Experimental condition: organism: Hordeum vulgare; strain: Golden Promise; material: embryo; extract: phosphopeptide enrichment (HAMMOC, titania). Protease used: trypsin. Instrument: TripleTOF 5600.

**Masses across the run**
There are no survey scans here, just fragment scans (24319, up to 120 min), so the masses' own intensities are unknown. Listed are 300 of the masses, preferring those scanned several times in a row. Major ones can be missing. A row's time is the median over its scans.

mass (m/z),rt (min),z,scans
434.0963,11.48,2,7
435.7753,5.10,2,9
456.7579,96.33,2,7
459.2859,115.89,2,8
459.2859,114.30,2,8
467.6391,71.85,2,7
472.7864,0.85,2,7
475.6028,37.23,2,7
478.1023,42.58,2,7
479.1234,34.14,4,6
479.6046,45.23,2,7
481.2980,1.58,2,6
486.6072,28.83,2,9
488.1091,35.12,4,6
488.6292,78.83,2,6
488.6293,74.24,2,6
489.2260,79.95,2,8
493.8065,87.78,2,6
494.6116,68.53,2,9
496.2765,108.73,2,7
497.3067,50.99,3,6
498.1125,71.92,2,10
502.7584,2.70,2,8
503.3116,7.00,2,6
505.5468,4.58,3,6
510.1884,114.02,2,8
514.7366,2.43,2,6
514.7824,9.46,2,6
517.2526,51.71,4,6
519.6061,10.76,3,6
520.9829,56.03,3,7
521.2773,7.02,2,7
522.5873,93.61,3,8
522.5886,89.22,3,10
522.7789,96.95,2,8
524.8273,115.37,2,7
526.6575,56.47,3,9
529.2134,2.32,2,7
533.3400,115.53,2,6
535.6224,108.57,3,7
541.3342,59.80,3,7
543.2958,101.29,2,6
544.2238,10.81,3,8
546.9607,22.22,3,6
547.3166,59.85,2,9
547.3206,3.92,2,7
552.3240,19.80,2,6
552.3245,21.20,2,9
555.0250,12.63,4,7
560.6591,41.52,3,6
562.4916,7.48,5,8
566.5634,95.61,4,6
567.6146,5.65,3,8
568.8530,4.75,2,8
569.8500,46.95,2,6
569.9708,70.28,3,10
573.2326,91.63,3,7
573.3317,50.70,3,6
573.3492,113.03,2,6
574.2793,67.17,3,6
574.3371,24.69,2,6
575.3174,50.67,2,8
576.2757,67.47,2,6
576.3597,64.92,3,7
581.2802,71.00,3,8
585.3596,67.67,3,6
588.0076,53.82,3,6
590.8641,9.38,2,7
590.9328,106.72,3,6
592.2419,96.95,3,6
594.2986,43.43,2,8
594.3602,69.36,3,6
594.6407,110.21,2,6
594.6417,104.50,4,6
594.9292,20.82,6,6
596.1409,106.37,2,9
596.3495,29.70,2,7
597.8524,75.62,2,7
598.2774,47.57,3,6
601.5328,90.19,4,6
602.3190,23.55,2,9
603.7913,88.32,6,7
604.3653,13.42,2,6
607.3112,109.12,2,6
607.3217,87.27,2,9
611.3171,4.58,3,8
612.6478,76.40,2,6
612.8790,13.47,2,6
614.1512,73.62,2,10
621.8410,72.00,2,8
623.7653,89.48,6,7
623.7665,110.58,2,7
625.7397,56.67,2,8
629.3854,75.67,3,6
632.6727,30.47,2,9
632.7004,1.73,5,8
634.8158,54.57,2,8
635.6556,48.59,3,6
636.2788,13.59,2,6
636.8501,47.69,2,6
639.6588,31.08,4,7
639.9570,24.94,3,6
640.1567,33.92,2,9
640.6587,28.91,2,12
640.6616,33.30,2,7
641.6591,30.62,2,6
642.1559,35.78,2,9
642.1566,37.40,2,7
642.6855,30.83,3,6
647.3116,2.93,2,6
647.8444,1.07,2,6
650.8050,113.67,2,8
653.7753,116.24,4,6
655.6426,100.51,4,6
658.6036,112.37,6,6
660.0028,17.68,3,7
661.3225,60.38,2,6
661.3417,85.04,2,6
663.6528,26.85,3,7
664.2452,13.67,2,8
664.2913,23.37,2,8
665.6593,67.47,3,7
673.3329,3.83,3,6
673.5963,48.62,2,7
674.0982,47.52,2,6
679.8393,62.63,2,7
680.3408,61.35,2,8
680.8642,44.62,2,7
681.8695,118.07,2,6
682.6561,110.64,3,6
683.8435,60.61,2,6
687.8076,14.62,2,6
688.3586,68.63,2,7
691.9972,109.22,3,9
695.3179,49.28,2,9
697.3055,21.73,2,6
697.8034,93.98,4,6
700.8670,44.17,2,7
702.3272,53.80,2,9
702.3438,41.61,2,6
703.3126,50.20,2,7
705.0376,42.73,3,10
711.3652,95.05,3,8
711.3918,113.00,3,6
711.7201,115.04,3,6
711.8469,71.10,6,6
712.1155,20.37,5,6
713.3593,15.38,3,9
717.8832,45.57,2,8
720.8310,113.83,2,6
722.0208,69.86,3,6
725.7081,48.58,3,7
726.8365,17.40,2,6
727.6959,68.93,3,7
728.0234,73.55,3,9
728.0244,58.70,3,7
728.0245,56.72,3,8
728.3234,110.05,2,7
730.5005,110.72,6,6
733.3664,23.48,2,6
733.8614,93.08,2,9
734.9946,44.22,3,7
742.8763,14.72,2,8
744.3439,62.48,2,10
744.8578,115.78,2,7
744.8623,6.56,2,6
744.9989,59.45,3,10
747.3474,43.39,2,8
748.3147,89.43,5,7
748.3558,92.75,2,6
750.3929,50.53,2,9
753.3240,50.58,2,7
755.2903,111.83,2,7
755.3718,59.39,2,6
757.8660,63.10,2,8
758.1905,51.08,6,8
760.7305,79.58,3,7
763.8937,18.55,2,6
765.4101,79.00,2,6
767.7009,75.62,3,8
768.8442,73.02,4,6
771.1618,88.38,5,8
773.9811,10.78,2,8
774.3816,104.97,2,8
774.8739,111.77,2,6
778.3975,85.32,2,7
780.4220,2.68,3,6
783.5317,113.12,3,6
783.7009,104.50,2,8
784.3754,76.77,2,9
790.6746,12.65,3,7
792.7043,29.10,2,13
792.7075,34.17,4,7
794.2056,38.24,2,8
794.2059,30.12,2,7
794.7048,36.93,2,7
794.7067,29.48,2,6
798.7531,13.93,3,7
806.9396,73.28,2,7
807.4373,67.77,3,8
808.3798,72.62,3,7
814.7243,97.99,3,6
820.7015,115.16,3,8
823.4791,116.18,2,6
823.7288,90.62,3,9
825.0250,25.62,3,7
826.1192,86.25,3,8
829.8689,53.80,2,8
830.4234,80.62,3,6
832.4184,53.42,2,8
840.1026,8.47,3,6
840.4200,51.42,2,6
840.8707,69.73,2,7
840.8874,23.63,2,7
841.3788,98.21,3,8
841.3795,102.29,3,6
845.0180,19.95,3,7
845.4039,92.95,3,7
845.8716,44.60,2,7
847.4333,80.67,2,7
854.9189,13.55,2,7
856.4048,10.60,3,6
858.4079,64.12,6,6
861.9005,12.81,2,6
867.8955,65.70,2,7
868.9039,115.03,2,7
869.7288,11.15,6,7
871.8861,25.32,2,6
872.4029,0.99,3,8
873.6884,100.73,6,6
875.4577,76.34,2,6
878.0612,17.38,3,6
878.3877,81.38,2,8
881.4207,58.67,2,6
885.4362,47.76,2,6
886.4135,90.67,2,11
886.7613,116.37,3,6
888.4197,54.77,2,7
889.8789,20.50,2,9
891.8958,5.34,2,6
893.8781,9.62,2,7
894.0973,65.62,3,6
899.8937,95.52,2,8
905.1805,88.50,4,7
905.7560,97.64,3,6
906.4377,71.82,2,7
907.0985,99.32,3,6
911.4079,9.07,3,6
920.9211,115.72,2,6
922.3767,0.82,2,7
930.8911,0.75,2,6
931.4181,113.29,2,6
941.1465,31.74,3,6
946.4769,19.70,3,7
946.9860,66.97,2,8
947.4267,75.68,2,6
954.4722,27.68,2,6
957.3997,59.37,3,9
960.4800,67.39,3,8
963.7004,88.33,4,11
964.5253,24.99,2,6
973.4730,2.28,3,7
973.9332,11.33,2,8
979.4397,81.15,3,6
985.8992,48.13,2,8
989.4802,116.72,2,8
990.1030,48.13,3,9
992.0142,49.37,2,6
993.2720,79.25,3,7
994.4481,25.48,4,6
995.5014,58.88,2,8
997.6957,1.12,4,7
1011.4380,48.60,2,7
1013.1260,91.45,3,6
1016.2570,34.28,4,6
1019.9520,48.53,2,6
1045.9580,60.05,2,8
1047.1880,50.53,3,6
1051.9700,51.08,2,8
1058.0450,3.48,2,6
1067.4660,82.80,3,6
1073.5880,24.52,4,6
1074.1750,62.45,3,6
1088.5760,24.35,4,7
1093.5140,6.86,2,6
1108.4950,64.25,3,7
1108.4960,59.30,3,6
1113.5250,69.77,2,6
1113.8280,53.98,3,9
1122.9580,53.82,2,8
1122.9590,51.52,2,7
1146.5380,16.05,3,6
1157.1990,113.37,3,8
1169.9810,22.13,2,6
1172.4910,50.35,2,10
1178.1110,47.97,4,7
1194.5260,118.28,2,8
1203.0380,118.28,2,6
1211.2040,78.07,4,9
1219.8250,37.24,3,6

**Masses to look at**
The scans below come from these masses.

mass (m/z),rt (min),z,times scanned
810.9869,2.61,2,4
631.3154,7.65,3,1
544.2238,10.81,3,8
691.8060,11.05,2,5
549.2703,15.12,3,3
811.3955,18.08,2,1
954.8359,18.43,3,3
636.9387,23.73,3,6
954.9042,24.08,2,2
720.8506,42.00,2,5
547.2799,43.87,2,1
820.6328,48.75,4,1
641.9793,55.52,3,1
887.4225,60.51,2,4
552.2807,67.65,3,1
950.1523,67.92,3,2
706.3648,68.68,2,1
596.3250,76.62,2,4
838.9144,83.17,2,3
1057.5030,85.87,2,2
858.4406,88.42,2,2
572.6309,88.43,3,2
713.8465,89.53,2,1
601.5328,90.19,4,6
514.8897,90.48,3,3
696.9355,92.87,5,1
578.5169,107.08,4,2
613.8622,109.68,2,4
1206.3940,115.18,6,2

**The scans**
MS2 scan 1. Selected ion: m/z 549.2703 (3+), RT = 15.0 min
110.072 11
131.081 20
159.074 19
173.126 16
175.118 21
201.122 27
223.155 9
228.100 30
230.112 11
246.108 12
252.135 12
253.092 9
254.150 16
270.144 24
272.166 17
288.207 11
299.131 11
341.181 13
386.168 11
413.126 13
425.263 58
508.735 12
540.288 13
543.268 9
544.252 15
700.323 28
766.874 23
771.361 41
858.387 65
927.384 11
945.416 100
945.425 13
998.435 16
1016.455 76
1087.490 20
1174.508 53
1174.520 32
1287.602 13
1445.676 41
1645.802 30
Best hit: LSSALSAASSAC[Carbamidomethyl]DHIR
Confidence: 99%
Could also be: none found
What each peak is:
| m/z | ion |
|---|---|
| 110.072 | imm(H) |
| 173.126 | a2+ |
| 175.118 | y1+ |
| 201.122 | b2+ |
| 228.100 | int SSA-H2O |
| 230.112 | int SAA |
| 246.108 | int SSA |
| 253.092 | int DH |
| 270.144 | b3-H2O+ |
| 288.207 | y2+ |
| 341.181 | b4-H2O+ |
| 413.126 | int C[Carbamidomethyl]DH |
| 425.263 | y3+ |
| 508.735 | y9++ |
| 540.288 | y4+ |
| 543.268 | prec-H2O+++ |
| 544.252 | y10++ |
| 700.323 | y5+ |
| 766.874 | y15++ |
| 771.361 | y6+ |
| 858.387 | y7+ |
| 945.425 | y8+ |
| 998.435 | y9-H2O+ |
| 1016.455 | y9+ |
| 1087.490 | y10+ |
| 1174.520 | y11+ |
| 1287.602 | y12+ |
| 1445.676 | y14+ |
| 1645.802 | prec+ |

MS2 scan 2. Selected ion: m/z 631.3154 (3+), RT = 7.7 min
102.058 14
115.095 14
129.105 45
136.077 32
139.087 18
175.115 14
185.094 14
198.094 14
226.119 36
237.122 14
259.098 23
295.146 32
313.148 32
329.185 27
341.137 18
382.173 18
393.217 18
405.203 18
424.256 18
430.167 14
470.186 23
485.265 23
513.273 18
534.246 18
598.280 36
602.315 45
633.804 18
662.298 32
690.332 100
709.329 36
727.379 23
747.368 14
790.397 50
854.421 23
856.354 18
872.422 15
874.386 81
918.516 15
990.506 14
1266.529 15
Best hit: SPQSIITYKPDQEKEE
Confidence: 99%
Could also be: none found
What each peak is:
| m/z | ion |
|---|---|
| 136.077 | imm(Y) |
| 185.094 | b2+ |
| 226.119 | int PQ |
| 259.098 | y2-H2O+ |
| 295.146 | b3-H2O+ |
| 313.148 | b3+ |
| 329.185 | int QSI |
| 382.173 | b4-H2O+ |
| 393.217 | int TYK |
| 405.203 | y3+ |
| 513.273 | b5+ |
| 534.246 | y4+ |
| 633.804 | y10++ |
| 662.298 | y5+ |
| 690.332 | y11++ |
| 790.397 | y13++ |
| 854.421 | y14++ |
| 856.354 | y7-H2O+ |
| 874.386 | y7+ |

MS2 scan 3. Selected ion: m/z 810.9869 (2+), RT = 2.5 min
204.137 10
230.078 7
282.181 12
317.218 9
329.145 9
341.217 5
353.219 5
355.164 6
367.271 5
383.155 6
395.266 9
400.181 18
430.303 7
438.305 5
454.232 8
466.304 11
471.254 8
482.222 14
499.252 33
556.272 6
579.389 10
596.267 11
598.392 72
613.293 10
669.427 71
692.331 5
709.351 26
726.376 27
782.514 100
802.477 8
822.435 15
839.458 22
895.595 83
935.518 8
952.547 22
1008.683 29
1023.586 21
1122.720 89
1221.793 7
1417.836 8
Best hit: AVDNVNLIIAPALIGK
Confidence: 99%
Could also be: none found
What each peak is:
| m/z | ion |
|---|---|
| 204.137 | y2+ |
| 230.078 | int DN |
| 282.181 | int IAP |
| 317.218 | y3+ |
| 329.145 | int VDN |
| 341.217 | int NLI |
| 353.219 | int IAPA |
| 383.155 | b4-NH3+ |
| 395.266 | int IIAP |
| 400.181 | b4+ |
| 430.303 | y4+ |
| 471.254 | a5+ |
| 482.222 | b5-NH3+ |
| 499.252 | b5+ |
| 596.267 | b6-NH3+ |
| 598.392 | y6+ |
| 613.293 | b6+ |
| 669.427 | y7+ |
| 709.351 | b7-NH3+ |
| 726.376 | b7+ |
| 782.514 | y8+ |
| 802.477 | prec-NH3++ |
| 822.435 | b8-NH3+ |
| 839.458 | b8+ |
| 895.595 | y9+ |
| 935.518 | b9-NH3+ |
| 952.547 | b9+ |
| 1008.683 | y10+ |
| 1023.586 | b10+ |
| 1122.720 | y11+ |
| 1221.793 | y12+ |
| 1417.836 | b14+ |

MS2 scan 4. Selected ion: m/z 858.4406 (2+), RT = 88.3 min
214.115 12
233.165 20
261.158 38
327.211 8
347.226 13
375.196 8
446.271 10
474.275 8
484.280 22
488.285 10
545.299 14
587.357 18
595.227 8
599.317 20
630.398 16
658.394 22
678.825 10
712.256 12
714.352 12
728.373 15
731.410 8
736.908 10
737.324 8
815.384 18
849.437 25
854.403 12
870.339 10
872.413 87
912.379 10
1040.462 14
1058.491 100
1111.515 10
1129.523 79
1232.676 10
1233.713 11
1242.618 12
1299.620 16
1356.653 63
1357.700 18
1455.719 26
Best hit: LFVGGLAWGTDDHSLK
Confidence: 99%
Could also be: none found
What each peak is:
| m/z | ion |
|---|---|
| 233.165 | a2+ |
| 261.158 | b2+ |
| 347.226 | y3+ |
| 474.275 | b5+ |
| 484.280 | y4+ |
| 587.357 | b6+ |
| 599.317 | y5+ |
| 630.398 | a7+ |
| 658.394 | b7+ |
| 678.825 | y13++ |
| 714.352 | y6+ |
| 728.373 | y14++ |
| 815.384 | y7+ |
| 849.437 | prec-H2O++ |
| 854.403 | y8-H2O+ |
| 872.413 | y8+ |
| 1040.462 | y9-H2O+ |
| 1058.491 | y9+ |
| 1111.515 | y10-H2O+ |
| 1129.523 | y10+ |
| 1242.618 | y11+ |
| 1299.620 | y12+ |
| 1356.653 | y13+ |
| 1455.719 | y14+ |

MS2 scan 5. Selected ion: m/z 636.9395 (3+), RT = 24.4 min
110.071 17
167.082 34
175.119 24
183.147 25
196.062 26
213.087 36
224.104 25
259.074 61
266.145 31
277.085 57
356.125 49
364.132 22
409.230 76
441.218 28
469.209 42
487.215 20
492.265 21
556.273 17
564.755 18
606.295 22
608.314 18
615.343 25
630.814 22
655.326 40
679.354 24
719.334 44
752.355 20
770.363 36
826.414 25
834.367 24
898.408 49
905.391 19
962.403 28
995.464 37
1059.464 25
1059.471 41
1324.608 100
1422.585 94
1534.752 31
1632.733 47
Best hit: EM[Oxidation]PLPVS[Phospho]PGADYM[Oxidation]PHR
Confidence: 99%
Could also be: none found
What each peak is:
| m/z | ion |
|---|---|
| 110.071 | imm(H) |
| 175.119 | y1+ |
| 213.087 | b2-CH4SO+ |
| 259.074 | b2-H2O+ |
| 277.085 | b2+ |
| 356.125 | b3-H2O+ |
| 409.230 | y3+ |
| 469.209 | b4-H2O+ |
| 487.215 | b4+ |
| 492.265 | y4-CH4SO+ |
| 556.273 | y4+ |
| 564.755 | y10-H3PO4++ |
| 655.326 | y5-CH4SO+ |
| 719.334 | y5+ |
| 752.355 | b7-H3PO4+ |
| 834.367 | y6+ |
| 905.391 | y7+ |
| 962.403 | y8+ |
| 995.464 | y9-CH4SO+ |
| 1059.471 | y9+ |
| 1324.608 | y12-H3PO4+ |
| 1422.585 | y12+ |
| 1534.752 | y14-H3PO4+ |
| 1632.733 | y14+ |

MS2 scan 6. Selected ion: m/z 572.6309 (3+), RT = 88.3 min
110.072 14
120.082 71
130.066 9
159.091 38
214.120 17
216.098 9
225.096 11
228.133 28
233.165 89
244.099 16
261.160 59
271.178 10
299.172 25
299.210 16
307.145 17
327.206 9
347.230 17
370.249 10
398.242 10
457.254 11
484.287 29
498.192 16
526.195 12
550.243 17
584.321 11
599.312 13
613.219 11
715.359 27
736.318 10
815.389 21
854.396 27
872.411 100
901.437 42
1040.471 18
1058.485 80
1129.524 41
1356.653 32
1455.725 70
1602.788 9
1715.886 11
The same neutral mass as scan 4, at another charge and at about the same time. The peaks in common include that scan's y4+, y5+, y7+, y8+, y9+, y10+, y13+ and y14+.
Best hit: LFVGGLAWGTDDHSLK
Confidence: 99%
Could also be: none found
What each peak is:
| m/z | ion |
|---|---|
| 110.072 | imm(H) |
| 120.082 | imm(F) |
| 159.091 | imm(W) |
| 214.120 | int VGG |
| 225.096 | int HS |
| 228.133 | int GGL |
| 233.165 | a2+ |
| 261.160 | b2+ |
| 299.172 | int GGLA |
| 347.230 | y3+ |
| 484.287 | y4+ |
| 599.312 | y5+ |
| 815.389 | y7+ |
| 854.396 | y8-H2O+ |
| 872.411 | y8+ |
| 1040.471 | y9-H2O+ |
| 1058.485 | y9+ |
| 1129.524 | y10+ |
| 1356.653 | y13+ |
| 1455.725 | y14+ |
| 1602.788 | y15+ |

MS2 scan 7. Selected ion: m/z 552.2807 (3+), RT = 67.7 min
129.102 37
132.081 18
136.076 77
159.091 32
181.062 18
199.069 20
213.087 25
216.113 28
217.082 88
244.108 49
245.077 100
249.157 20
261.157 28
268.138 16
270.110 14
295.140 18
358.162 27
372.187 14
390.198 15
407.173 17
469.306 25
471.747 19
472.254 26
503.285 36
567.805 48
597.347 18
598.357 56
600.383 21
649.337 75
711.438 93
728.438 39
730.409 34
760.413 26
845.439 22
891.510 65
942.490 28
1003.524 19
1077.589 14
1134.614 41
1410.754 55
Best hit: DELYGWYQRPSKL
Confidence: 99%
Could also be: none found
What each peak is:
| m/z | ion |
|---|---|
| 136.076 | imm(Y) |
| 159.091 | imm(W) |
| 216.113 | int GW-CO |
| 217.082 | a2+ |
| 244.108 | int GW |
| 245.077 | b2+ |
| 358.162 | b3+ |
| 407.173 | int YGW |
| 567.805 | y9++ |
| 600.383 | y5+ |
| 649.337 | y10++ |
| 728.438 | y6+ |
| 891.510 | y7+ |
| 1077.589 | y8+ |
| 1134.614 | y9+ |
| 1410.754 | y11+ |
Looks chimeric with: AGVKLEIPDGAVLENK/3 at m/z 551.65, with y2+ 261.157, y3+ 390.198, y4+ 503.285, b6+ 598.357, b7+ 711.438, y7+ 730.409, y8+ 845.439, y9+ 942.490

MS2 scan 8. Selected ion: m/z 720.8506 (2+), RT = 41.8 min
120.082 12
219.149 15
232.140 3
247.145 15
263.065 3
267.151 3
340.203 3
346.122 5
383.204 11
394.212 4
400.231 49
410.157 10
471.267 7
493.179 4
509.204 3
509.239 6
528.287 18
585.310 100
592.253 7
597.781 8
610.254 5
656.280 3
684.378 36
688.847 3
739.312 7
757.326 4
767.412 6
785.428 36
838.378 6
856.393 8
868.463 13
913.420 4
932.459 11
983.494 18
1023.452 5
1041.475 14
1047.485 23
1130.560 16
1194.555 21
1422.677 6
Best hit: VFFDM[Oxidation]TVGGAPAGR
Confidence: 99%
Could also be: none found
What each peak is:
| m/z | ion |
|---|---|
| 120.082 | imm(F) |
| 219.149 | a2+ |
| 232.140 | y2+ |
| 247.145 | b2+ |
| 383.204 | y4-NH3+ |
| 394.212 | b3+ |
| 400.231 | y4+ |
| 471.267 | y5+ |
| 509.239 | b4+ |
| 528.287 | y6+ |
| 585.310 | y7+ |
| 597.781 | y12++ |
| 656.280 | b5+ |
| 684.378 | y8+ |
| 688.847 | prec-CH4SO++ |
| 739.312 | b6-H2O+ |
| 757.326 | b6+ |
| 767.412 | y9-H2O+ |
| 785.428 | y9+ |
| 838.378 | b7-H2O+ |
| 856.393 | b7+ |
| 868.463 | y10-CH4SO+ |
| 913.420 | b8+ |
| 932.459 | y10+ |
| 983.494 | y11-CH4SO+ |
| 1023.452 | b10-H2O+ |
| 1041.475 | b10+ |
| 1047.485 | y11+ |
| 1130.560 | y12-CH4SO+ |
| 1194.555 | y12+ |

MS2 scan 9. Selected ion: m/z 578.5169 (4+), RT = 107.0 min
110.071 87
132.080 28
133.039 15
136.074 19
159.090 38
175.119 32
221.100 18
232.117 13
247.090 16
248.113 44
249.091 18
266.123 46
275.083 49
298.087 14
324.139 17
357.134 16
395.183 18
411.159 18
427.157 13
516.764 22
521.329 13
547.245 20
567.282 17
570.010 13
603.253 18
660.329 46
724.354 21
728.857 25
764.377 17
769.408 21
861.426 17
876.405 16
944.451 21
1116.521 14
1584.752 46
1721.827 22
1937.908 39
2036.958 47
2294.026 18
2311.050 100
Best hit: NC[Carbamidomethyl]VSEHGAHWTAGYC[Carbamidomethyl]HLRR
Confidence: 99%
Could also be: none found
What each peak is:
| m/z | ion |
|---|---|
| 110.071 | imm(H) |
| 136.074 | imm(Y) |
| 159.090 | imm(W) |
| 175.119 | y1+ |
| 247.090 | a2+ |
| 266.123 | int HGA |
| 275.083 | b2+ |
| 395.183 | int AHW |
| 516.764 | y8++ |
| 567.282 | y9++ |
| 660.329 | y10++ |
| 728.857 | y11++ |
| 764.377 | y12++ |
| 861.426 | y14++ |
| 944.451 | y7-NH3+ |
| 1584.752 | y13+ |
| 1721.827 | y14+ |
| 1937.908 | y16+ |
| 2036.958 | y17+ |
| 2311.050 | prec+ |

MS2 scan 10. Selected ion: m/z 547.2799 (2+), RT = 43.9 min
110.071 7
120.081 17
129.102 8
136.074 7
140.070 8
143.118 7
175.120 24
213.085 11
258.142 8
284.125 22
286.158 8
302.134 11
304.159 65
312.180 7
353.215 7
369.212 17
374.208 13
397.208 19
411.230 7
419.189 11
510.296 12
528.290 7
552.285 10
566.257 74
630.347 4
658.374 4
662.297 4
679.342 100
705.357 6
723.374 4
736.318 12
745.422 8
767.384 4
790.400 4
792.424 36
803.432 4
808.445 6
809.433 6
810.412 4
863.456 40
Best hit: ETALLFDER
Confidence: 99%
Could also be: none found
What each peak is:
| m/z | ion |
|---|---|
| 120.081 | imm(F) |
| 175.120 | y1+ |
| 213.085 | b2-H2O+ |
| 284.125 | b3-H2O+ |
| 302.134 | b3+ |
| 304.159 | y2+ |
| 397.208 | b4-H2O+ |
| 419.189 | y3+ |
| 510.296 | b5-H2O+ |
| 566.257 | y4+ |
| 679.342 | y5+ |
| 790.400 | b7+ |
| 792.424 | y6+ |
| 863.456 | y7+ |

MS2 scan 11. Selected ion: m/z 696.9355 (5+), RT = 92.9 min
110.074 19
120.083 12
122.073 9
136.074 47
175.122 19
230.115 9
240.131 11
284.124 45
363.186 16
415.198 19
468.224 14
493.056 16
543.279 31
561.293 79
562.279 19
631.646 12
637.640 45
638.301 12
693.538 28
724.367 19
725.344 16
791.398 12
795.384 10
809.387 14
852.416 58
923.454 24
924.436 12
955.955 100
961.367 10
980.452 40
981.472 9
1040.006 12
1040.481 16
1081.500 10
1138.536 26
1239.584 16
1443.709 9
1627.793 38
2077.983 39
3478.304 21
Best hit: GTAHTGPHGHHRPAAAAPADPAYTGTGAGAYPTTDK
Confidence: 90%
Could also be: none found
What each peak is:
| m/z | ion |
|---|---|
| 110.074 | imm(H) |
| 136.074 | imm(Y) |
| 230.115 | b3+ |
| 284.124 | int PAD |
| 363.186 | y3+ |
| 468.224 | b5+ |
| 543.279 | b17+++ |
| 561.293 | y5+ |
| 637.640 | b20+++ |
| 693.538 | prec-NH3^5 |
| 795.384 | y7+ |
| 852.416 | y8+ |
| 923.454 | y9+ |
| 955.955 | b20++ |
| 980.452 | y10+ |
| 1040.006 | b22++ |
| 1081.500 | y11+ |
| 1138.536 | y12+ |
| 1239.584 | y13+ |
| 1627.793 | b17+ |

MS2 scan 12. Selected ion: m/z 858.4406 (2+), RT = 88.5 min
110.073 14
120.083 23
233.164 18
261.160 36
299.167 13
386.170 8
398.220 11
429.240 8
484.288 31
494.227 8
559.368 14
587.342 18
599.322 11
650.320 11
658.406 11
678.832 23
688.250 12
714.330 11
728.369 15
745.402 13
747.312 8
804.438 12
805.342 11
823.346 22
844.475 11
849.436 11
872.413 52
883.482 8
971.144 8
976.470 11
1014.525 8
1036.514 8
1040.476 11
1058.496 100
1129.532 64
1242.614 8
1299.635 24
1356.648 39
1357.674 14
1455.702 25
The same precursor as scan 4 and at about the same time. Shared peaks include that scan's y8+, y9+, y10+, y11+, y12+, y13+, y13++ and y14++.
Best hit: LFVGGLAWGTDDHSLK
Confidence: 99%
Could also be: none found
What each peak is:
| m/z | ion |
|---|---|
| 110.073 | imm(H) |
| 120.083 | imm(F) |
| 233.164 | a2+ |
| 261.160 | b2+ |
| 484.288 | y4+ |
| 599.322 | y5+ |
| 650.320 | y12++ |
| 678.832 | y13++ |
| 728.369 | y14++ |
| 844.475 | b8+ |
| 849.436 | prec-H2O++ |
| 872.413 | y8+ |
| 883.482 | b9-H2O+ |
| 1040.476 | y9-H2O+ |
| 1058.496 | y9+ |
| 1129.532 | y10+ |
| 1242.614 | y11+ |
| 1299.635 | y12+ |
| 1356.648 | y13+ |

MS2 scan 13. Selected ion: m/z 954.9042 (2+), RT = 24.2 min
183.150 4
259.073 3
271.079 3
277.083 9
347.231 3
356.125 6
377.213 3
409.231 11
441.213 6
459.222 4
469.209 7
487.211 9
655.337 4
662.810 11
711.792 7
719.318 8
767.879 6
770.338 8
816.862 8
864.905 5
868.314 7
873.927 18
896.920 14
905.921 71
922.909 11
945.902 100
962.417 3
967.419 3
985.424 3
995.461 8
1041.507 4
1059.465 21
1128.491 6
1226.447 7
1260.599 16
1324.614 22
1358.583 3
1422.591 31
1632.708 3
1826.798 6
Same neutral mass as scan 5, in a different charge state and at about the same time. Recurring here: scan 5's b2+, b4+, y3+, y5+, y8+, y9+, y12+ and y14+.
Best hit: EM[Oxidation]PLPVS[Phospho]PGADYM[Oxidation]PHR
Confidence: 90%
Could also be: none found
What each peak is:
| m/z | ion |
|---|---|
| 259.073 | b2-H2O+ |
| 277.083 | b2+ |
| 356.125 | b3-H2O+ |
| 409.231 | y3+ |
| 459.222 | a4+ |
| 469.209 | b4-H2O+ |
| 487.211 | b4+ |
| 662.810 | y12-H3PO4++ |
| 711.792 | y12++ |
| 719.318 | y5+ |
| 767.879 | y14-H3PO4++ |
| 816.862 | y14++ |
| 905.921 | prec-H3PO4++ |
| 945.902 | prec-H2O++ |
| 962.417 | y8+ |
| 995.461 | y9-CH4SO+ |
| 1059.465 | y9+ |
| 1128.491 | y10-H3PO4+ |
| 1226.447 | y10+ |
| 1324.614 | y12-H3PO4+ |
| 1358.583 | y12-CH4SO+ |
| 1422.591 | y12+ |
| 1632.708 | y14+ |

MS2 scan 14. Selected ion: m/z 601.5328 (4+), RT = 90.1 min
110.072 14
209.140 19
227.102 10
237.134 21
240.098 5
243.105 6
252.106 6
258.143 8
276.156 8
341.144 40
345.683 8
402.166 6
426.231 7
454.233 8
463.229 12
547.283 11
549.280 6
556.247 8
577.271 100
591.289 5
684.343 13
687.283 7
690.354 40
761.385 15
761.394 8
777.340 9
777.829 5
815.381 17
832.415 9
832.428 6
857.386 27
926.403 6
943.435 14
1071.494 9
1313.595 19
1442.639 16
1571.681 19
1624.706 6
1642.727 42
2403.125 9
Best hit: HVPENIAAEEGGQQQMHRDEK
Confidence: 99%
Could also be: none found
What each peak is:
| m/z | ion |
|---|---|
| 110.072 | imm(H) |
| 209.140 | a2+ |
| 227.102 | int PE |
| 237.134 | b2+ |
| 258.143 | y2-H2O+ |
| 276.156 | y2+ |
| 341.144 | int PEN |
| 345.683 | b6++ |
| 463.229 | b4+ |
| 547.283 | y4+ |
| 549.280 | a5+ |
| 577.271 | b5+ |
| 684.343 | y5+ |
| 690.354 | b6+ |
| 761.394 | b7+ |
| 777.340 | y13-H2O++ |
| 777.829 | y13-NH3++ |
| 815.381 | y6+ |
| 832.428 | b8+ |
| 857.386 | y15++ |
| 926.403 | y7-NH3+ |
| 943.435 | y7+ |
| 1071.494 | y8+ |
| 1313.595 | y11+ |
| 1442.639 | y12+ |
| 1571.681 | y13+ |
| 1624.706 | y14-H2O+ |
| 1642.727 | y14+ |

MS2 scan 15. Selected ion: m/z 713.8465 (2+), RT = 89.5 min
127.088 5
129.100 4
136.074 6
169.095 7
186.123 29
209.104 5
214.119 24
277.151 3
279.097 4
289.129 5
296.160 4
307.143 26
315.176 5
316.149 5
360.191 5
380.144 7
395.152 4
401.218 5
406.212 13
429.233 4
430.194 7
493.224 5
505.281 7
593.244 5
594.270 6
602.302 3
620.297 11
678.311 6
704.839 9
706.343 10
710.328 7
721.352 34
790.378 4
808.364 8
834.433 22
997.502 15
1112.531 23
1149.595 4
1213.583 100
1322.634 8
Best hit: NVTDYITDVVC[Carbamidomethyl]K
Confidence: 99%
Could also be: none found
What each peak is:
| m/z | ion |
|---|---|
| 136.074 | imm(Y) |
| 186.123 | a2+ |
| 214.119 | b2+ |
| 279.097 | int DY |
| 307.143 | y2+ |
| 316.149 | int VTD |
| 380.144 | int TDY |
| 406.212 | y3+ |
| 429.233 | int ITDV |
| 430.194 | b4+ |
| 505.281 | y4+ |
| 602.302 | y5-H2O+ |
| 704.839 | prec-H2O++ |
| 706.343 | b6+ |
| 721.352 | y6+ |
| 834.433 | y7+ |
| 997.502 | y8+ |
| 1112.531 | y9+ |
| 1213.583 | y10+ |

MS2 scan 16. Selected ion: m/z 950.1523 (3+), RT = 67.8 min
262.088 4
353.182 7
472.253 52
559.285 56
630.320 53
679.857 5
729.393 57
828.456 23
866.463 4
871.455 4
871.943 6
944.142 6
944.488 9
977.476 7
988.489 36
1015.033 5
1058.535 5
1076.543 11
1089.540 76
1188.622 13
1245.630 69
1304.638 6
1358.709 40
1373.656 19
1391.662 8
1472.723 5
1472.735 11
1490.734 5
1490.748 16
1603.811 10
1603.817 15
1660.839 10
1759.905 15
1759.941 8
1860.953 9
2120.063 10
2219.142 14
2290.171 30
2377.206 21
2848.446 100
Best hit: EQILNHGGQVNNSVLGVTC[Carbamidomethyl]VVASPAER
Confidence: 99%
Could also be: none found
What each peak is:
| m/z | ion |
|---|---|
| 262.088 | int TC[Carbamidomethyl] |
| 353.182 | b3-H2O+ |
| 472.253 | y4+ |
| 559.285 | y5+ |
| 630.320 | y6+ |
| 679.857 | y13++ |
| 729.393 | y7+ |
| 828.456 | y8+ |
| 871.455 | b17-H2O++ |
| 871.943 | b17-NH3++ |
| 944.142 | prec-H2O+++ |
| 944.488 | prec-NH3+++ |
| 977.476 | b9+ |
| 988.489 | y9+ |
| 1058.535 | b10-H2O+ |
| 1076.543 | b10+ |
| 1089.540 | y10+ |
| 1188.622 | y11+ |
| 1245.630 | y12+ |
| 1304.638 | b12+ |
| 1358.709 | y13+ |
| 1373.656 | b13-H2O+ |
| 1391.662 | b13+ |
| 1472.723 | b14-H2O+ |
| 1490.734 | b14+ |
| 1603.817 | b15+ |
| 1660.839 | b16+ |
| 1759.905 | b17+ |
| 1860.953 | b18+ |
| 2120.063 | b20+ |
| 2219.142 | b21+ |
| 2290.171 | b22+ |
| 2377.206 | b23+ |
| 2848.446 | prec+ |

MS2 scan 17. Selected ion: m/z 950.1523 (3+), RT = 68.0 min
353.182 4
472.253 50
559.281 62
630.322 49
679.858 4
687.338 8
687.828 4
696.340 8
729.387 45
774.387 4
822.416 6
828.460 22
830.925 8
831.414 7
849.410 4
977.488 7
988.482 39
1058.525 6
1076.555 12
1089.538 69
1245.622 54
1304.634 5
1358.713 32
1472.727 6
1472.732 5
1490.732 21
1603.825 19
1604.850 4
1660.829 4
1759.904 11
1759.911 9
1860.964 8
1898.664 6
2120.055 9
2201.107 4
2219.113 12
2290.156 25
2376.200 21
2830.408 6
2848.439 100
The same precursor as scan 16 and at about the same time. The peaks in common include scan 16's y6+, y7+, y8+, y9+, y10+, y12+, y13+ and y13++.
Best hit: EQILNHGGQVNNSVLGVTC[Carbamidomethyl]VVASPAER
Confidence: 99%
Could also be: none found
What each peak is:
| m/z | ion |
|---|---|
| 353.182 | b3-H2O+ |
| 472.253 | y4+ |
| 559.281 | y5+ |
| 630.322 | y6+ |
| 679.858 | y13++ |
| 687.338 | b13-H2O++ |
| 687.828 | b13-NH3++ |
| 696.340 | b13++ |
| 729.387 | y7+ |
| 774.387 | b7-H2O+ |
| 822.416 | b16-NH3++ |
| 828.460 | y8+ |
| 830.925 | b16++ |
| 831.414 | b8-H2O+ |
| 849.410 | b8+ |
| 977.488 | b9+ |
| 988.482 | y9+ |
| 1058.525 | b10-H2O+ |
| 1076.555 | b10+ |
| 1089.538 | y10+ |
| 1245.622 | y12+ |
| 1304.634 | b12+ |
| 1358.713 | y13+ |
| 1472.727 | b14-H2O+ |
| 1490.732 | b14+ |
| 1603.825 | b15+ |
| 1660.829 | b16+ |
| 1759.911 | b17+ |
| 1860.964 | b18+ |
| 2120.055 | b20+ |
| 2201.107 | b21-H2O+ |
| 2219.113 | b21+ |
| 2290.156 | b22+ |
| 2848.439 | prec+ |

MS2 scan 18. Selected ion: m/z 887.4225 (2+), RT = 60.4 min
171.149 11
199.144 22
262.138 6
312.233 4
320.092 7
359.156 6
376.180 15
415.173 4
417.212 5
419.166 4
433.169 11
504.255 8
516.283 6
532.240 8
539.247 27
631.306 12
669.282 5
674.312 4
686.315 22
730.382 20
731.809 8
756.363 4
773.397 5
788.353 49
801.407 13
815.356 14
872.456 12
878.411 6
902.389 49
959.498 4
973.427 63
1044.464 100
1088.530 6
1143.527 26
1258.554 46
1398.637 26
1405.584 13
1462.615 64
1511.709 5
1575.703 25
Best hit: VVIGM[Oxidation]DVAASEFYNDK
Confidence: 99%
Could also be: none found
What each peak is:
| m/z | ion |
|---|---|
| 171.149 | a2+ |
| 199.144 | b2+ |
| 262.138 | y2+ |
| 312.233 | b3+ |
| 320.092 | int GM[Oxidation]D |
| 359.156 | y3-NH3+ |
| 376.180 | y3+ |
| 516.283 | b5+ |
| 539.247 | y4+ |
| 631.306 | b6+ |
| 669.282 | y5-NH3+ |
| 686.315 | y5+ |
| 730.382 | b7+ |
| 731.809 | y13++ |
| 788.353 | y14++ |
| 801.407 | b8+ |
| 815.356 | y6+ |
| 872.456 | b9+ |
| 878.411 | prec-H2O++ |
| 902.389 | y7+ |
| 959.498 | b10+ |
| 973.427 | y8+ |
| 1044.464 | y9+ |
| 1088.530 | b11+ |
| 1143.527 | y10+ |
| 1258.554 | y11+ |
| 1398.637 | b13+ |
| 1405.584 | y12+ |
| 1462.615 | y13+ |
| 1511.709 | y14-CH4SO+ |
| 1575.703 | y14+ |

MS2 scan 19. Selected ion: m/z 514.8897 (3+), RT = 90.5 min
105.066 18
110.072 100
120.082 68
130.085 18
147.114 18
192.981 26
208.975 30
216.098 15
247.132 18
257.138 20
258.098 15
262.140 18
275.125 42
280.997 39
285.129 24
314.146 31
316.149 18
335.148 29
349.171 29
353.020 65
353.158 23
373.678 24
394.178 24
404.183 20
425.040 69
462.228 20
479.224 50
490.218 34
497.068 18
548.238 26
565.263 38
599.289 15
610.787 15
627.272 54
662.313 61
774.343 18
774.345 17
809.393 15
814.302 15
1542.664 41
Best hit: LWQGNEDGSYGC[Carbamidomethyl]R as its M+1 isotope
Confidence: 35%
Could also be: ADC[Carbamidomethyl]QLKC[Carbamidomethyl]FEEDK (5%)
Different peptides fit this precursor.
What each peak is for the first candidate:
| m/z | ion |
|---|---|
| 335.148 | y2+ |
| 599.289 | b5+ |
| 814.302 | y7+ |

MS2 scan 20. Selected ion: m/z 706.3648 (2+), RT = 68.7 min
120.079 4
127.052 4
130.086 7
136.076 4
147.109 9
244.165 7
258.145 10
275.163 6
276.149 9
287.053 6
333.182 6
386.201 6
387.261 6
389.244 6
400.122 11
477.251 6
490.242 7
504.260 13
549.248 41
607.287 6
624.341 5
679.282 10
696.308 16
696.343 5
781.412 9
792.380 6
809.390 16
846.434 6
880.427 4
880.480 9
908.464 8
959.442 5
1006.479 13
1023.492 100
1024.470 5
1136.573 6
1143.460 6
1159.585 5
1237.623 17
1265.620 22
Best hit: RYNDFIVDLEK
Confidence: 99%
Could also be: none found
What each peak is:
| m/z | ion |
|---|---|
| 120.079 | imm(F) |
| 130.086 | y1-NH3+ |
| 136.076 | imm(Y) |
| 258.145 | y2-H2O+ |
| 389.244 | y3+ |
| 504.260 | y4+ |
| 549.248 | b4+ |
| 679.282 | b5-NH3+ |
| 696.308 | b5+ |
| 792.380 | b6-NH3+ |
| 809.390 | b6+ |
| 908.464 | b7+ |
| 1006.479 | b8-NH3+ |
| 1023.492 | b8+ |
| 1136.573 | b9+ |
| 1237.623 | y10-H2O+ |
| 1265.620 | b10+ |

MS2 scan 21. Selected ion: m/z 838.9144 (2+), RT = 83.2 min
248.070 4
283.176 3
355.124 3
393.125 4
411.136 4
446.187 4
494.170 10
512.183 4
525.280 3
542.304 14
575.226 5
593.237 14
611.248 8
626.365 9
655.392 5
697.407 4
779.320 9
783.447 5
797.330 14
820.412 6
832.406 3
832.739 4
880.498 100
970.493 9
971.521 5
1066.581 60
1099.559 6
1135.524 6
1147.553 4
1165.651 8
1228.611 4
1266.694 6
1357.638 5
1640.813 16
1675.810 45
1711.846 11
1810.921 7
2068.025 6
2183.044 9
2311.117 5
Best hit: C[Carbamidomethyl]SYTVWPGALPGGGVR
Confidence: 99%
Could also be: none found
What each peak is:
| m/z | ion |
|---|---|
| 248.070 | b2+ |
| 393.125 | b3-H2O+ |
| 411.136 | b3+ |
| 494.170 | b4-H2O+ |
| 512.183 | b4+ |
| 525.280 | y6-NH3+ |
| 542.304 | y6+ |
| 593.237 | b5-H2O+ |
| 611.248 | b5+ |
| 655.392 | y7+ |
| 779.320 | b6-H2O+ |
| 783.447 | y9+ |
| 797.330 | b6+ |
| 880.498 | y10+ |
| 1066.581 | y11+ |
| 1135.524 | b10+ |
| 1165.651 | y12+ |
| 1266.694 | y13+ |

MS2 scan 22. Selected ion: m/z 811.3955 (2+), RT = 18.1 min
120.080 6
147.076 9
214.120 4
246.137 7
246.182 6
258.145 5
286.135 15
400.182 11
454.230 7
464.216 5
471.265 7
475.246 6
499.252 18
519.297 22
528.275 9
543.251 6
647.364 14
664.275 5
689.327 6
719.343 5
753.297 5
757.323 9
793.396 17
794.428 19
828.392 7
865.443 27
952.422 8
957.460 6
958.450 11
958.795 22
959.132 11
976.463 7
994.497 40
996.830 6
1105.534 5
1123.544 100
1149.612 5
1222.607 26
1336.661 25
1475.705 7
Best hit: DGINVEEAFQC[Carbamidomethyl]IVK
Confidence: 99%
Could also be: none found
What each peak is:
| m/z | ion |
|---|---|
| 120.080 | imm(F) |
| 214.120 | int NV |
| 246.182 | y2+ |
| 258.145 | a3+ |
| 286.135 | b3+ |
| 400.182 | b4+ |
| 499.252 | b5+ |
| 519.297 | y4+ |
| 647.364 | y5+ |
| 757.323 | b7+ |
| 794.428 | y6+ |
| 994.497 | y8+ |
| 1105.534 | y9-H2O+ |
| 1123.544 | y9+ |
| 1222.607 | y10+ |
| 1336.661 | y11+ |
| 1475.705 | b13+ |

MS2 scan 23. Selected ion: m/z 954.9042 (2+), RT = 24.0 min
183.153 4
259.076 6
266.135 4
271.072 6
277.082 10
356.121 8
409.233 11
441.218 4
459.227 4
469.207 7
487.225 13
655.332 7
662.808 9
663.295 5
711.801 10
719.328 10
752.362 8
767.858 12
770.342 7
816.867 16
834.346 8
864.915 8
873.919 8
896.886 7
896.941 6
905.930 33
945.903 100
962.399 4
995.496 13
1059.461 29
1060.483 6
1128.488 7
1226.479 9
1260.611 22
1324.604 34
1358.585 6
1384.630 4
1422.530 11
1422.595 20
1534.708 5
Same precursor as scan 13 and at about the same time. Shared peaks include that scan's b2+, y3+, y5+, y8+, y9+, y12+, y12++ and y14++.
Best hit: EM[Oxidation]PLPVS[Phospho]PGADYM[Oxidation]PHR
Confidence: 99%
Could also be: none found
What each peak is:
| m/z | ion |
|---|---|
| 259.076 | b2-H2O+ |
| 277.082 | b2+ |
| 356.121 | b3-H2O+ |
| 409.233 | y3+ |
| 459.227 | a4+ |
| 469.207 | b4-H2O+ |
| 487.225 | b4+ |
| 655.332 | y5-CH4SO+ |
| 662.808 | y12-H3PO4++ |
| 711.801 | y12++ |
| 719.328 | y5+ |
| 752.362 | b7-H3PO4+ |
| 816.867 | y14++ |
| 834.346 | y6+ |
| 905.930 | prec-H3PO4++ |
| 945.903 | prec-H2O++ |
| 962.399 | y8+ |
| 1059.461 | y9+ |
| 1128.488 | y10-H3PO4+ |
| 1226.479 | y10+ |
| 1324.604 | y12-H3PO4+ |
| 1358.585 | y12-CH4SO+ |
| 1422.595 | y12+ |

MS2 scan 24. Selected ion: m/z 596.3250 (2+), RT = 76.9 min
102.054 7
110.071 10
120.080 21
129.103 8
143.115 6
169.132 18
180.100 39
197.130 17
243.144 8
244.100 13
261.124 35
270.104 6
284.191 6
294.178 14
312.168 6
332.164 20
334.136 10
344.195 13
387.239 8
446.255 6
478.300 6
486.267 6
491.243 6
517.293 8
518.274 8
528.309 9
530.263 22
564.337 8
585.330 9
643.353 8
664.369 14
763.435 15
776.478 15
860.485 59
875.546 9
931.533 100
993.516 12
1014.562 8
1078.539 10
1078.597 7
Best hit: IM[Oxidation]APVFADLAK
Confidence: 99%
Could also be: none found
What each peak is:
| m/z | ion |
|---|---|
| 120.080 | imm(F) |
| 129.103 | y1-H2O+ |
| 261.124 | b2+ |
| 332.164 | b3+ |
| 334.136 | int FAD |
| 344.195 | int PVF |
| 446.255 | y4+ |
| 517.293 | y5+ |
| 530.263 | int PVFAD |
| 664.369 | y6+ |
| 763.435 | y7+ |
| 860.485 | y8+ |
| 931.533 | y9+ |
| 1014.562 | y10-CH4SO+ |
| 1078.539 | y10+ |

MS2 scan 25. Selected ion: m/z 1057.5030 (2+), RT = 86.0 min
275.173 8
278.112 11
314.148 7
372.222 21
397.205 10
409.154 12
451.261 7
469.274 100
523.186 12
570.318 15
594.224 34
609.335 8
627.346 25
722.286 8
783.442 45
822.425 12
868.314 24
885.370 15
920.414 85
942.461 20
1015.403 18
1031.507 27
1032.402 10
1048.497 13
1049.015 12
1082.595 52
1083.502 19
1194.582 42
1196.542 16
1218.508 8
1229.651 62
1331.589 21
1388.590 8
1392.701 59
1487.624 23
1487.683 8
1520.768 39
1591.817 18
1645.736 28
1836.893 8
Best hit: NYMNAQYFGEIGVGTPPQK
Confidence: 99%
Could also be: none found
What each peak is:
| m/z | ion |
|---|---|
| 275.173 | y2+ |
| 278.112 | b2+ |
| 314.148 | int NAQ |
| 372.222 | y3+ |
| 409.154 | b3+ |
| 469.274 | y4+ |
| 570.318 | y5+ |
| 594.224 | b5+ |
| 609.335 | y6-H2O+ |
| 627.346 | y6+ |
| 722.286 | b6+ |
| 783.442 | y8+ |
| 868.314 | b7-NH3+ |
| 885.370 | b7+ |
| 1015.403 | b8-NH3+ |
| 1048.497 | prec-H2O++ |
| 1082.595 | y11+ |
| 1218.508 | b10+ |
| 1229.651 | y12+ |
| 1331.589 | b11+ |
| 1388.590 | b12+ |
| 1392.701 | y13+ |
| 1487.683 | b13+ |
| 1520.768 | y14+ |
| 1591.817 | y15+ |
| 1645.736 | b15+ |
| 1836.893 | y17+ |

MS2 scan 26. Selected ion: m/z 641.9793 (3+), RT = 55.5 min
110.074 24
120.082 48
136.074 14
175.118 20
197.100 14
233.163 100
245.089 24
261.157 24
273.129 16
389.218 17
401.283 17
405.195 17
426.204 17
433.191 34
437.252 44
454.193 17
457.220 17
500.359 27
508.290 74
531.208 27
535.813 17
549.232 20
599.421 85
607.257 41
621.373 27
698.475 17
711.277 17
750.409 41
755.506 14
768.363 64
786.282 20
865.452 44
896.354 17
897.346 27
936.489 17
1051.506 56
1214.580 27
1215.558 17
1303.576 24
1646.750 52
Best hit: FLQPSHYDADEIAYVR
Confidence: 99%
Could also be: none found
What each peak is:
| m/z | ion |
|---|---|
| 110.074 | imm(H) |
| 120.082 | imm(F) |
| 136.074 | imm(Y) |
| 175.118 | y1+ |
| 233.163 | a2+ |
| 261.157 | b2+ |
| 389.218 | b3+ |
| 437.252 | y3+ |
| 508.290 | y4+ |
| 621.373 | y5+ |
| 750.409 | y6+ |
| 768.363 | y13++ |
| 865.452 | y7+ |
| 936.489 | y8+ |
| 1051.506 | y9+ |
| 1214.580 | y10+ |
| 1303.576 | b11+ |
| 1646.750 | y14-NH3+ |

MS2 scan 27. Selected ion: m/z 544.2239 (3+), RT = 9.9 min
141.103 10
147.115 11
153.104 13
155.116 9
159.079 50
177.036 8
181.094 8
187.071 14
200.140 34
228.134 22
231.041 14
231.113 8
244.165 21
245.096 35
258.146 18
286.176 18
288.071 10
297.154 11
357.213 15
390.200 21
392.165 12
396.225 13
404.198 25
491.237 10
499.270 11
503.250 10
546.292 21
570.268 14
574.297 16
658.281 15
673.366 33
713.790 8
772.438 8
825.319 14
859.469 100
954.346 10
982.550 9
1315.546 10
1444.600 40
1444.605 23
Best hit: DAPM[Oxidation]FVC[Glutathione]GVNEK
Confidence: 25%
Could also be: none found
What each peak is:
| m/z | ion |
|---|---|
| 147.115 | y1+ |
| 159.079 | a2+ |
| 187.071 | b2+ |
| 258.146 | y2-H2O+ |
| 390.200 | y3+ |
| 392.165 | int PM[Oxidation]F |
| 491.237 | int PM[Oxidation]FV |
| 546.292 | y5+ |
| 713.790 | y10-H2O++ |
| 1444.600 | y10+ |

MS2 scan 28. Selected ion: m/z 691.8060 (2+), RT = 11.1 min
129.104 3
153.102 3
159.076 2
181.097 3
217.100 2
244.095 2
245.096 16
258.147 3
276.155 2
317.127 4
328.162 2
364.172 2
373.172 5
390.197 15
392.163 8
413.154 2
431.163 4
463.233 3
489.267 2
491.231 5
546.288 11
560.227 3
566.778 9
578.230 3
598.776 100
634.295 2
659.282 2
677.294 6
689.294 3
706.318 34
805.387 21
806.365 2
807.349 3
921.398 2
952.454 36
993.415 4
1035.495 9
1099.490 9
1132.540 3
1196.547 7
Best hit: DAPM[Oxidation]FVC[Carbamidomethyl]GVNEK
Confidence: 99%
Could also be: none found
What each peak is:
| m/z | ion |
|---|---|
| 129.104 | y1-H2O+ |
| 159.076 | a2+ |
| 217.100 | int PM[Oxidation]-CO |
| 245.096 | int PM[Oxidation] |
| 258.147 | y2-H2O+ |
| 276.155 | y2+ |
| 317.127 | int VC[Carbamidomethyl]G |
| 373.172 | y3-NH3+ |
| 390.197 | y3+ |
| 392.163 | int PM[Oxidation]F |
| 413.154 | b4-H2O+ |
| 431.163 | b4+ |
| 489.267 | y4+ |
| 491.231 | int PM[Oxidation]FV |
| 546.288 | y5+ |
| 566.778 | y10-CH4SO++ |
| 578.230 | b5+ |
| 598.776 | y10++ |
| 634.295 | y11++ |
| 659.282 | b6-H2O+ |
| 677.294 | b6+ |
| 689.294 | y6-NH3+ |
| 706.318 | y6+ |
| 805.387 | y7+ |
| 952.454 | y8+ |
| 993.415 | b9+ |
| 1035.495 | y9-CH4SO+ |
| 1099.490 | y9+ |
| 1132.540 | y10-CH4SO+ |
| 1196.547 | y10+ |

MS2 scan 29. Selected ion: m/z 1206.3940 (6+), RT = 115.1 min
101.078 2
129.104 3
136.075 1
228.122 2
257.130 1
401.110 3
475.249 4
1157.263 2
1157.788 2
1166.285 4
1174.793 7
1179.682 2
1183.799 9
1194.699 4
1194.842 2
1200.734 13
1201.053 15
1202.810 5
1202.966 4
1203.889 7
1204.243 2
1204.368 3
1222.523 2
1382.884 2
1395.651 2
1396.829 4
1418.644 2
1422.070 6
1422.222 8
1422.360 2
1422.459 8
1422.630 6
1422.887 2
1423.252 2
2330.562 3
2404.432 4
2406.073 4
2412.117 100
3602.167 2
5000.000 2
Best hit: unknown

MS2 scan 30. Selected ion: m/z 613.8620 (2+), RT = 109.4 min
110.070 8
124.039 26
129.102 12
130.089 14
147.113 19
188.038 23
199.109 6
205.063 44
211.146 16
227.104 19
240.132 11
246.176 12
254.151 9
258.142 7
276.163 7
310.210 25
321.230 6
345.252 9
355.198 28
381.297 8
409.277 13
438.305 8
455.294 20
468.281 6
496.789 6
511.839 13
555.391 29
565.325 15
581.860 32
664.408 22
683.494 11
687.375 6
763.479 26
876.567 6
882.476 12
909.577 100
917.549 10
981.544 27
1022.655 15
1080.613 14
Best hit: GM[Oxidation]LPEKPIVVK
Confidence: 99%
Could also be: none found
What each peak is:
| m/z | ion |
|---|---|
| 129.102 | y1-H2O+ |
| 130.089 | y1-NH3+ |
| 147.113 | y1+ |
| 199.109 | int PE-CO |
| 205.063 | b2+ |
| 211.146 | int LP |
| 227.104 | int PE |
| 246.176 | y2+ |
| 254.151 | b3-CH4SO+ |
| 345.252 | y3+ |
| 355.198 | int PEK |
| 438.305 | int KPIV |
| 455.294 | y8++ |
| 468.281 | int LPEK |
| 511.839 | y9++ |
| 555.391 | y5+ |
| 581.860 | prec-CH4SO++ |
| 683.494 | y6+ |
| 882.476 | b8+ |
| 909.577 | y8+ |
| 917.549 | b9-CH4SO+ |
| 981.544 | b9+ |
| 1022.655 | y9+ |
| 1080.613 | b10+ |

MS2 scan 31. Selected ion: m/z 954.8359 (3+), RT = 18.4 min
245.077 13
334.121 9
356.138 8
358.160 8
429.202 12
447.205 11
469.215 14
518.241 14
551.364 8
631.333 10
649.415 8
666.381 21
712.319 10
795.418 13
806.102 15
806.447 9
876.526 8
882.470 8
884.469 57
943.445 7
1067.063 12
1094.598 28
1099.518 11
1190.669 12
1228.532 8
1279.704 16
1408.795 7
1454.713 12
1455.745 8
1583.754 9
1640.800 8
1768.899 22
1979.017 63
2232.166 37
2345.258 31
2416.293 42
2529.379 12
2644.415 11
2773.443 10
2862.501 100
Best hit: MSHISTGGGASLELLEGKPLPGVLALDEA
Confidence: 99%
Could also be: none found
What each peak is:
| m/z | ion |
|---|---|
| 245.077 | int DE |
| 334.121 | y3+ |
| 356.138 | b3+ |
| 358.160 | int LDE |
| 429.202 | y4-H2O+ |
| 447.205 | y4+ |
| 469.215 | b4+ |
| 518.241 | y5+ |
| 631.333 | y6+ |
| 884.469 | y9+ |
| 1067.063 | b22++ |
| 1094.598 | y11+ |
| 1099.518 | b12+ |
| 1279.704 | y13+ |
| 1408.795 | y14+ |
| 1454.713 | b15+ |
| 1583.754 | b16+ |
| 1640.800 | b17+ |
| 1768.899 | b18+ |
| 1979.017 | b20+ |
| 2232.166 | b23+ |
| 2345.258 | b24+ |
| 2416.293 | b25+ |
| 2529.379 | b26+ |
| 2644.415 | b27+ |
| 2773.443 | b28+ |
| 2862.501 | prec+ |

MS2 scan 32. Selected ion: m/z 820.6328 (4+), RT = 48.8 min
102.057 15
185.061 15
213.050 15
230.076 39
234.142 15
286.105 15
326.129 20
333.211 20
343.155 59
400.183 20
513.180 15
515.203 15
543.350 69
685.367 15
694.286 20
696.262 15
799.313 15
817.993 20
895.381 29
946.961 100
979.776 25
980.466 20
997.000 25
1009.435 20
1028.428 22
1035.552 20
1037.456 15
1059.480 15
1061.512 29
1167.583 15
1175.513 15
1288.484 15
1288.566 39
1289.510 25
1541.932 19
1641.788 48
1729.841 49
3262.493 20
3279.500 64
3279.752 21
Best hit: NDLGDNTSIDNEVYSSELM[Oxidation]NEDHKPIVSK
Confidence: 90%
Could also be: none found
What each peak is:
| m/z | ion |
|---|---|
| 213.050 | b2-NH3+ |
| 230.076 | b2+ |
| 234.142 | y2+ |
| 326.129 | b3-NH3+ |
| 333.211 | y3+ |
| 343.155 | b3+ |
| 400.183 | b4+ |
| 515.203 | b5+ |
| 543.350 | y5+ |
| 799.313 | b8-H2O+ |
| 946.961 | y16++ |
| 979.776 | y26+++ |
| 1028.428 | b10-NH3+ |
| 1035.552 | y9-NH3+ |
| 1729.841 | y15+ |
| 3279.500 | prec+ |

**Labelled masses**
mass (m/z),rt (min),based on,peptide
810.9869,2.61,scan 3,AVDNVNLIIAPALIGK
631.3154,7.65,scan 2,SPQSIITYKPDQEKEE
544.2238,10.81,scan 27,DAPM[Oxidation]FVC[Glutathione]GVNEK (only a guess)
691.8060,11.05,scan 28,DAPM[Oxidation]FVC[Carbamidomethyl]GVNEK
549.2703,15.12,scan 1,LSSALSAASSAC[Carbamidomethyl]DHIR
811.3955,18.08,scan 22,DGINVEEAFQC[Carbamidomethyl]IVK
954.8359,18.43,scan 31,MSHISTGGGASLELLEGKPLPGVLALDEA
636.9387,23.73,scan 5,EM[Oxidation]PLPVS[Phospho]PGADYM[Oxidation]PHR
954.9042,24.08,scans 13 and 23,EM[Oxidation]PLPVS[Phospho]PGADYM[Oxidation]PHR
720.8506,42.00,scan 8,VFFDM[Oxidation]TVGGAPAGR
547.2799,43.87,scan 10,ETALLFDER
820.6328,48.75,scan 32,NDLGDNTSIDNEVYSSELM[Oxidation]NEDHKPIVSK
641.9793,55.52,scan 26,FLQPSHYDADEIAYVR
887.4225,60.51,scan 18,VVIGM[Oxidation]DVAASEFYNDK
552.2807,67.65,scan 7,DELYGWYQRPSKL
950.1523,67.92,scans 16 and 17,EQILNHGGQVNNSVLGVTC[Carbamidomethyl]VVASPAER
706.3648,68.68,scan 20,RYNDFIVDLEK
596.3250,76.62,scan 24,IM[Oxidation]APVFADLAK
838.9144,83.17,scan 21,C[Carbamidomethyl]SYTVWPGALPGGGVR
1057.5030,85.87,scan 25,NYMNAQYFGEIGVGTPPQK
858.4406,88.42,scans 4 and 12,LFVGGLAWGTDDHSLK
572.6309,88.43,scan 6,LFVGGLAWGTDDHSLK
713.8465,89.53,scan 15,NVTDYITDVVC[Carbamidomethyl]K
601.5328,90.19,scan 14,HVPENIAAEEGGQQQMHRDEK
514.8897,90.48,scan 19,LWQGNEDGSYGC[Carbamidomethyl]R as its M+1 isotope (only a guess)
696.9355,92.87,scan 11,GTAHTGPHGHHRPAAAAPADPAYTGTGAGAYPTTDK
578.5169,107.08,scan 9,NC[Carbamidomethyl]VSEHGAHWTAGYC[Carbamidomethyl]HLRR
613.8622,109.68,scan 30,GM[Oxidation]LPEKPIVVK
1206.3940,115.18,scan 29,not assigned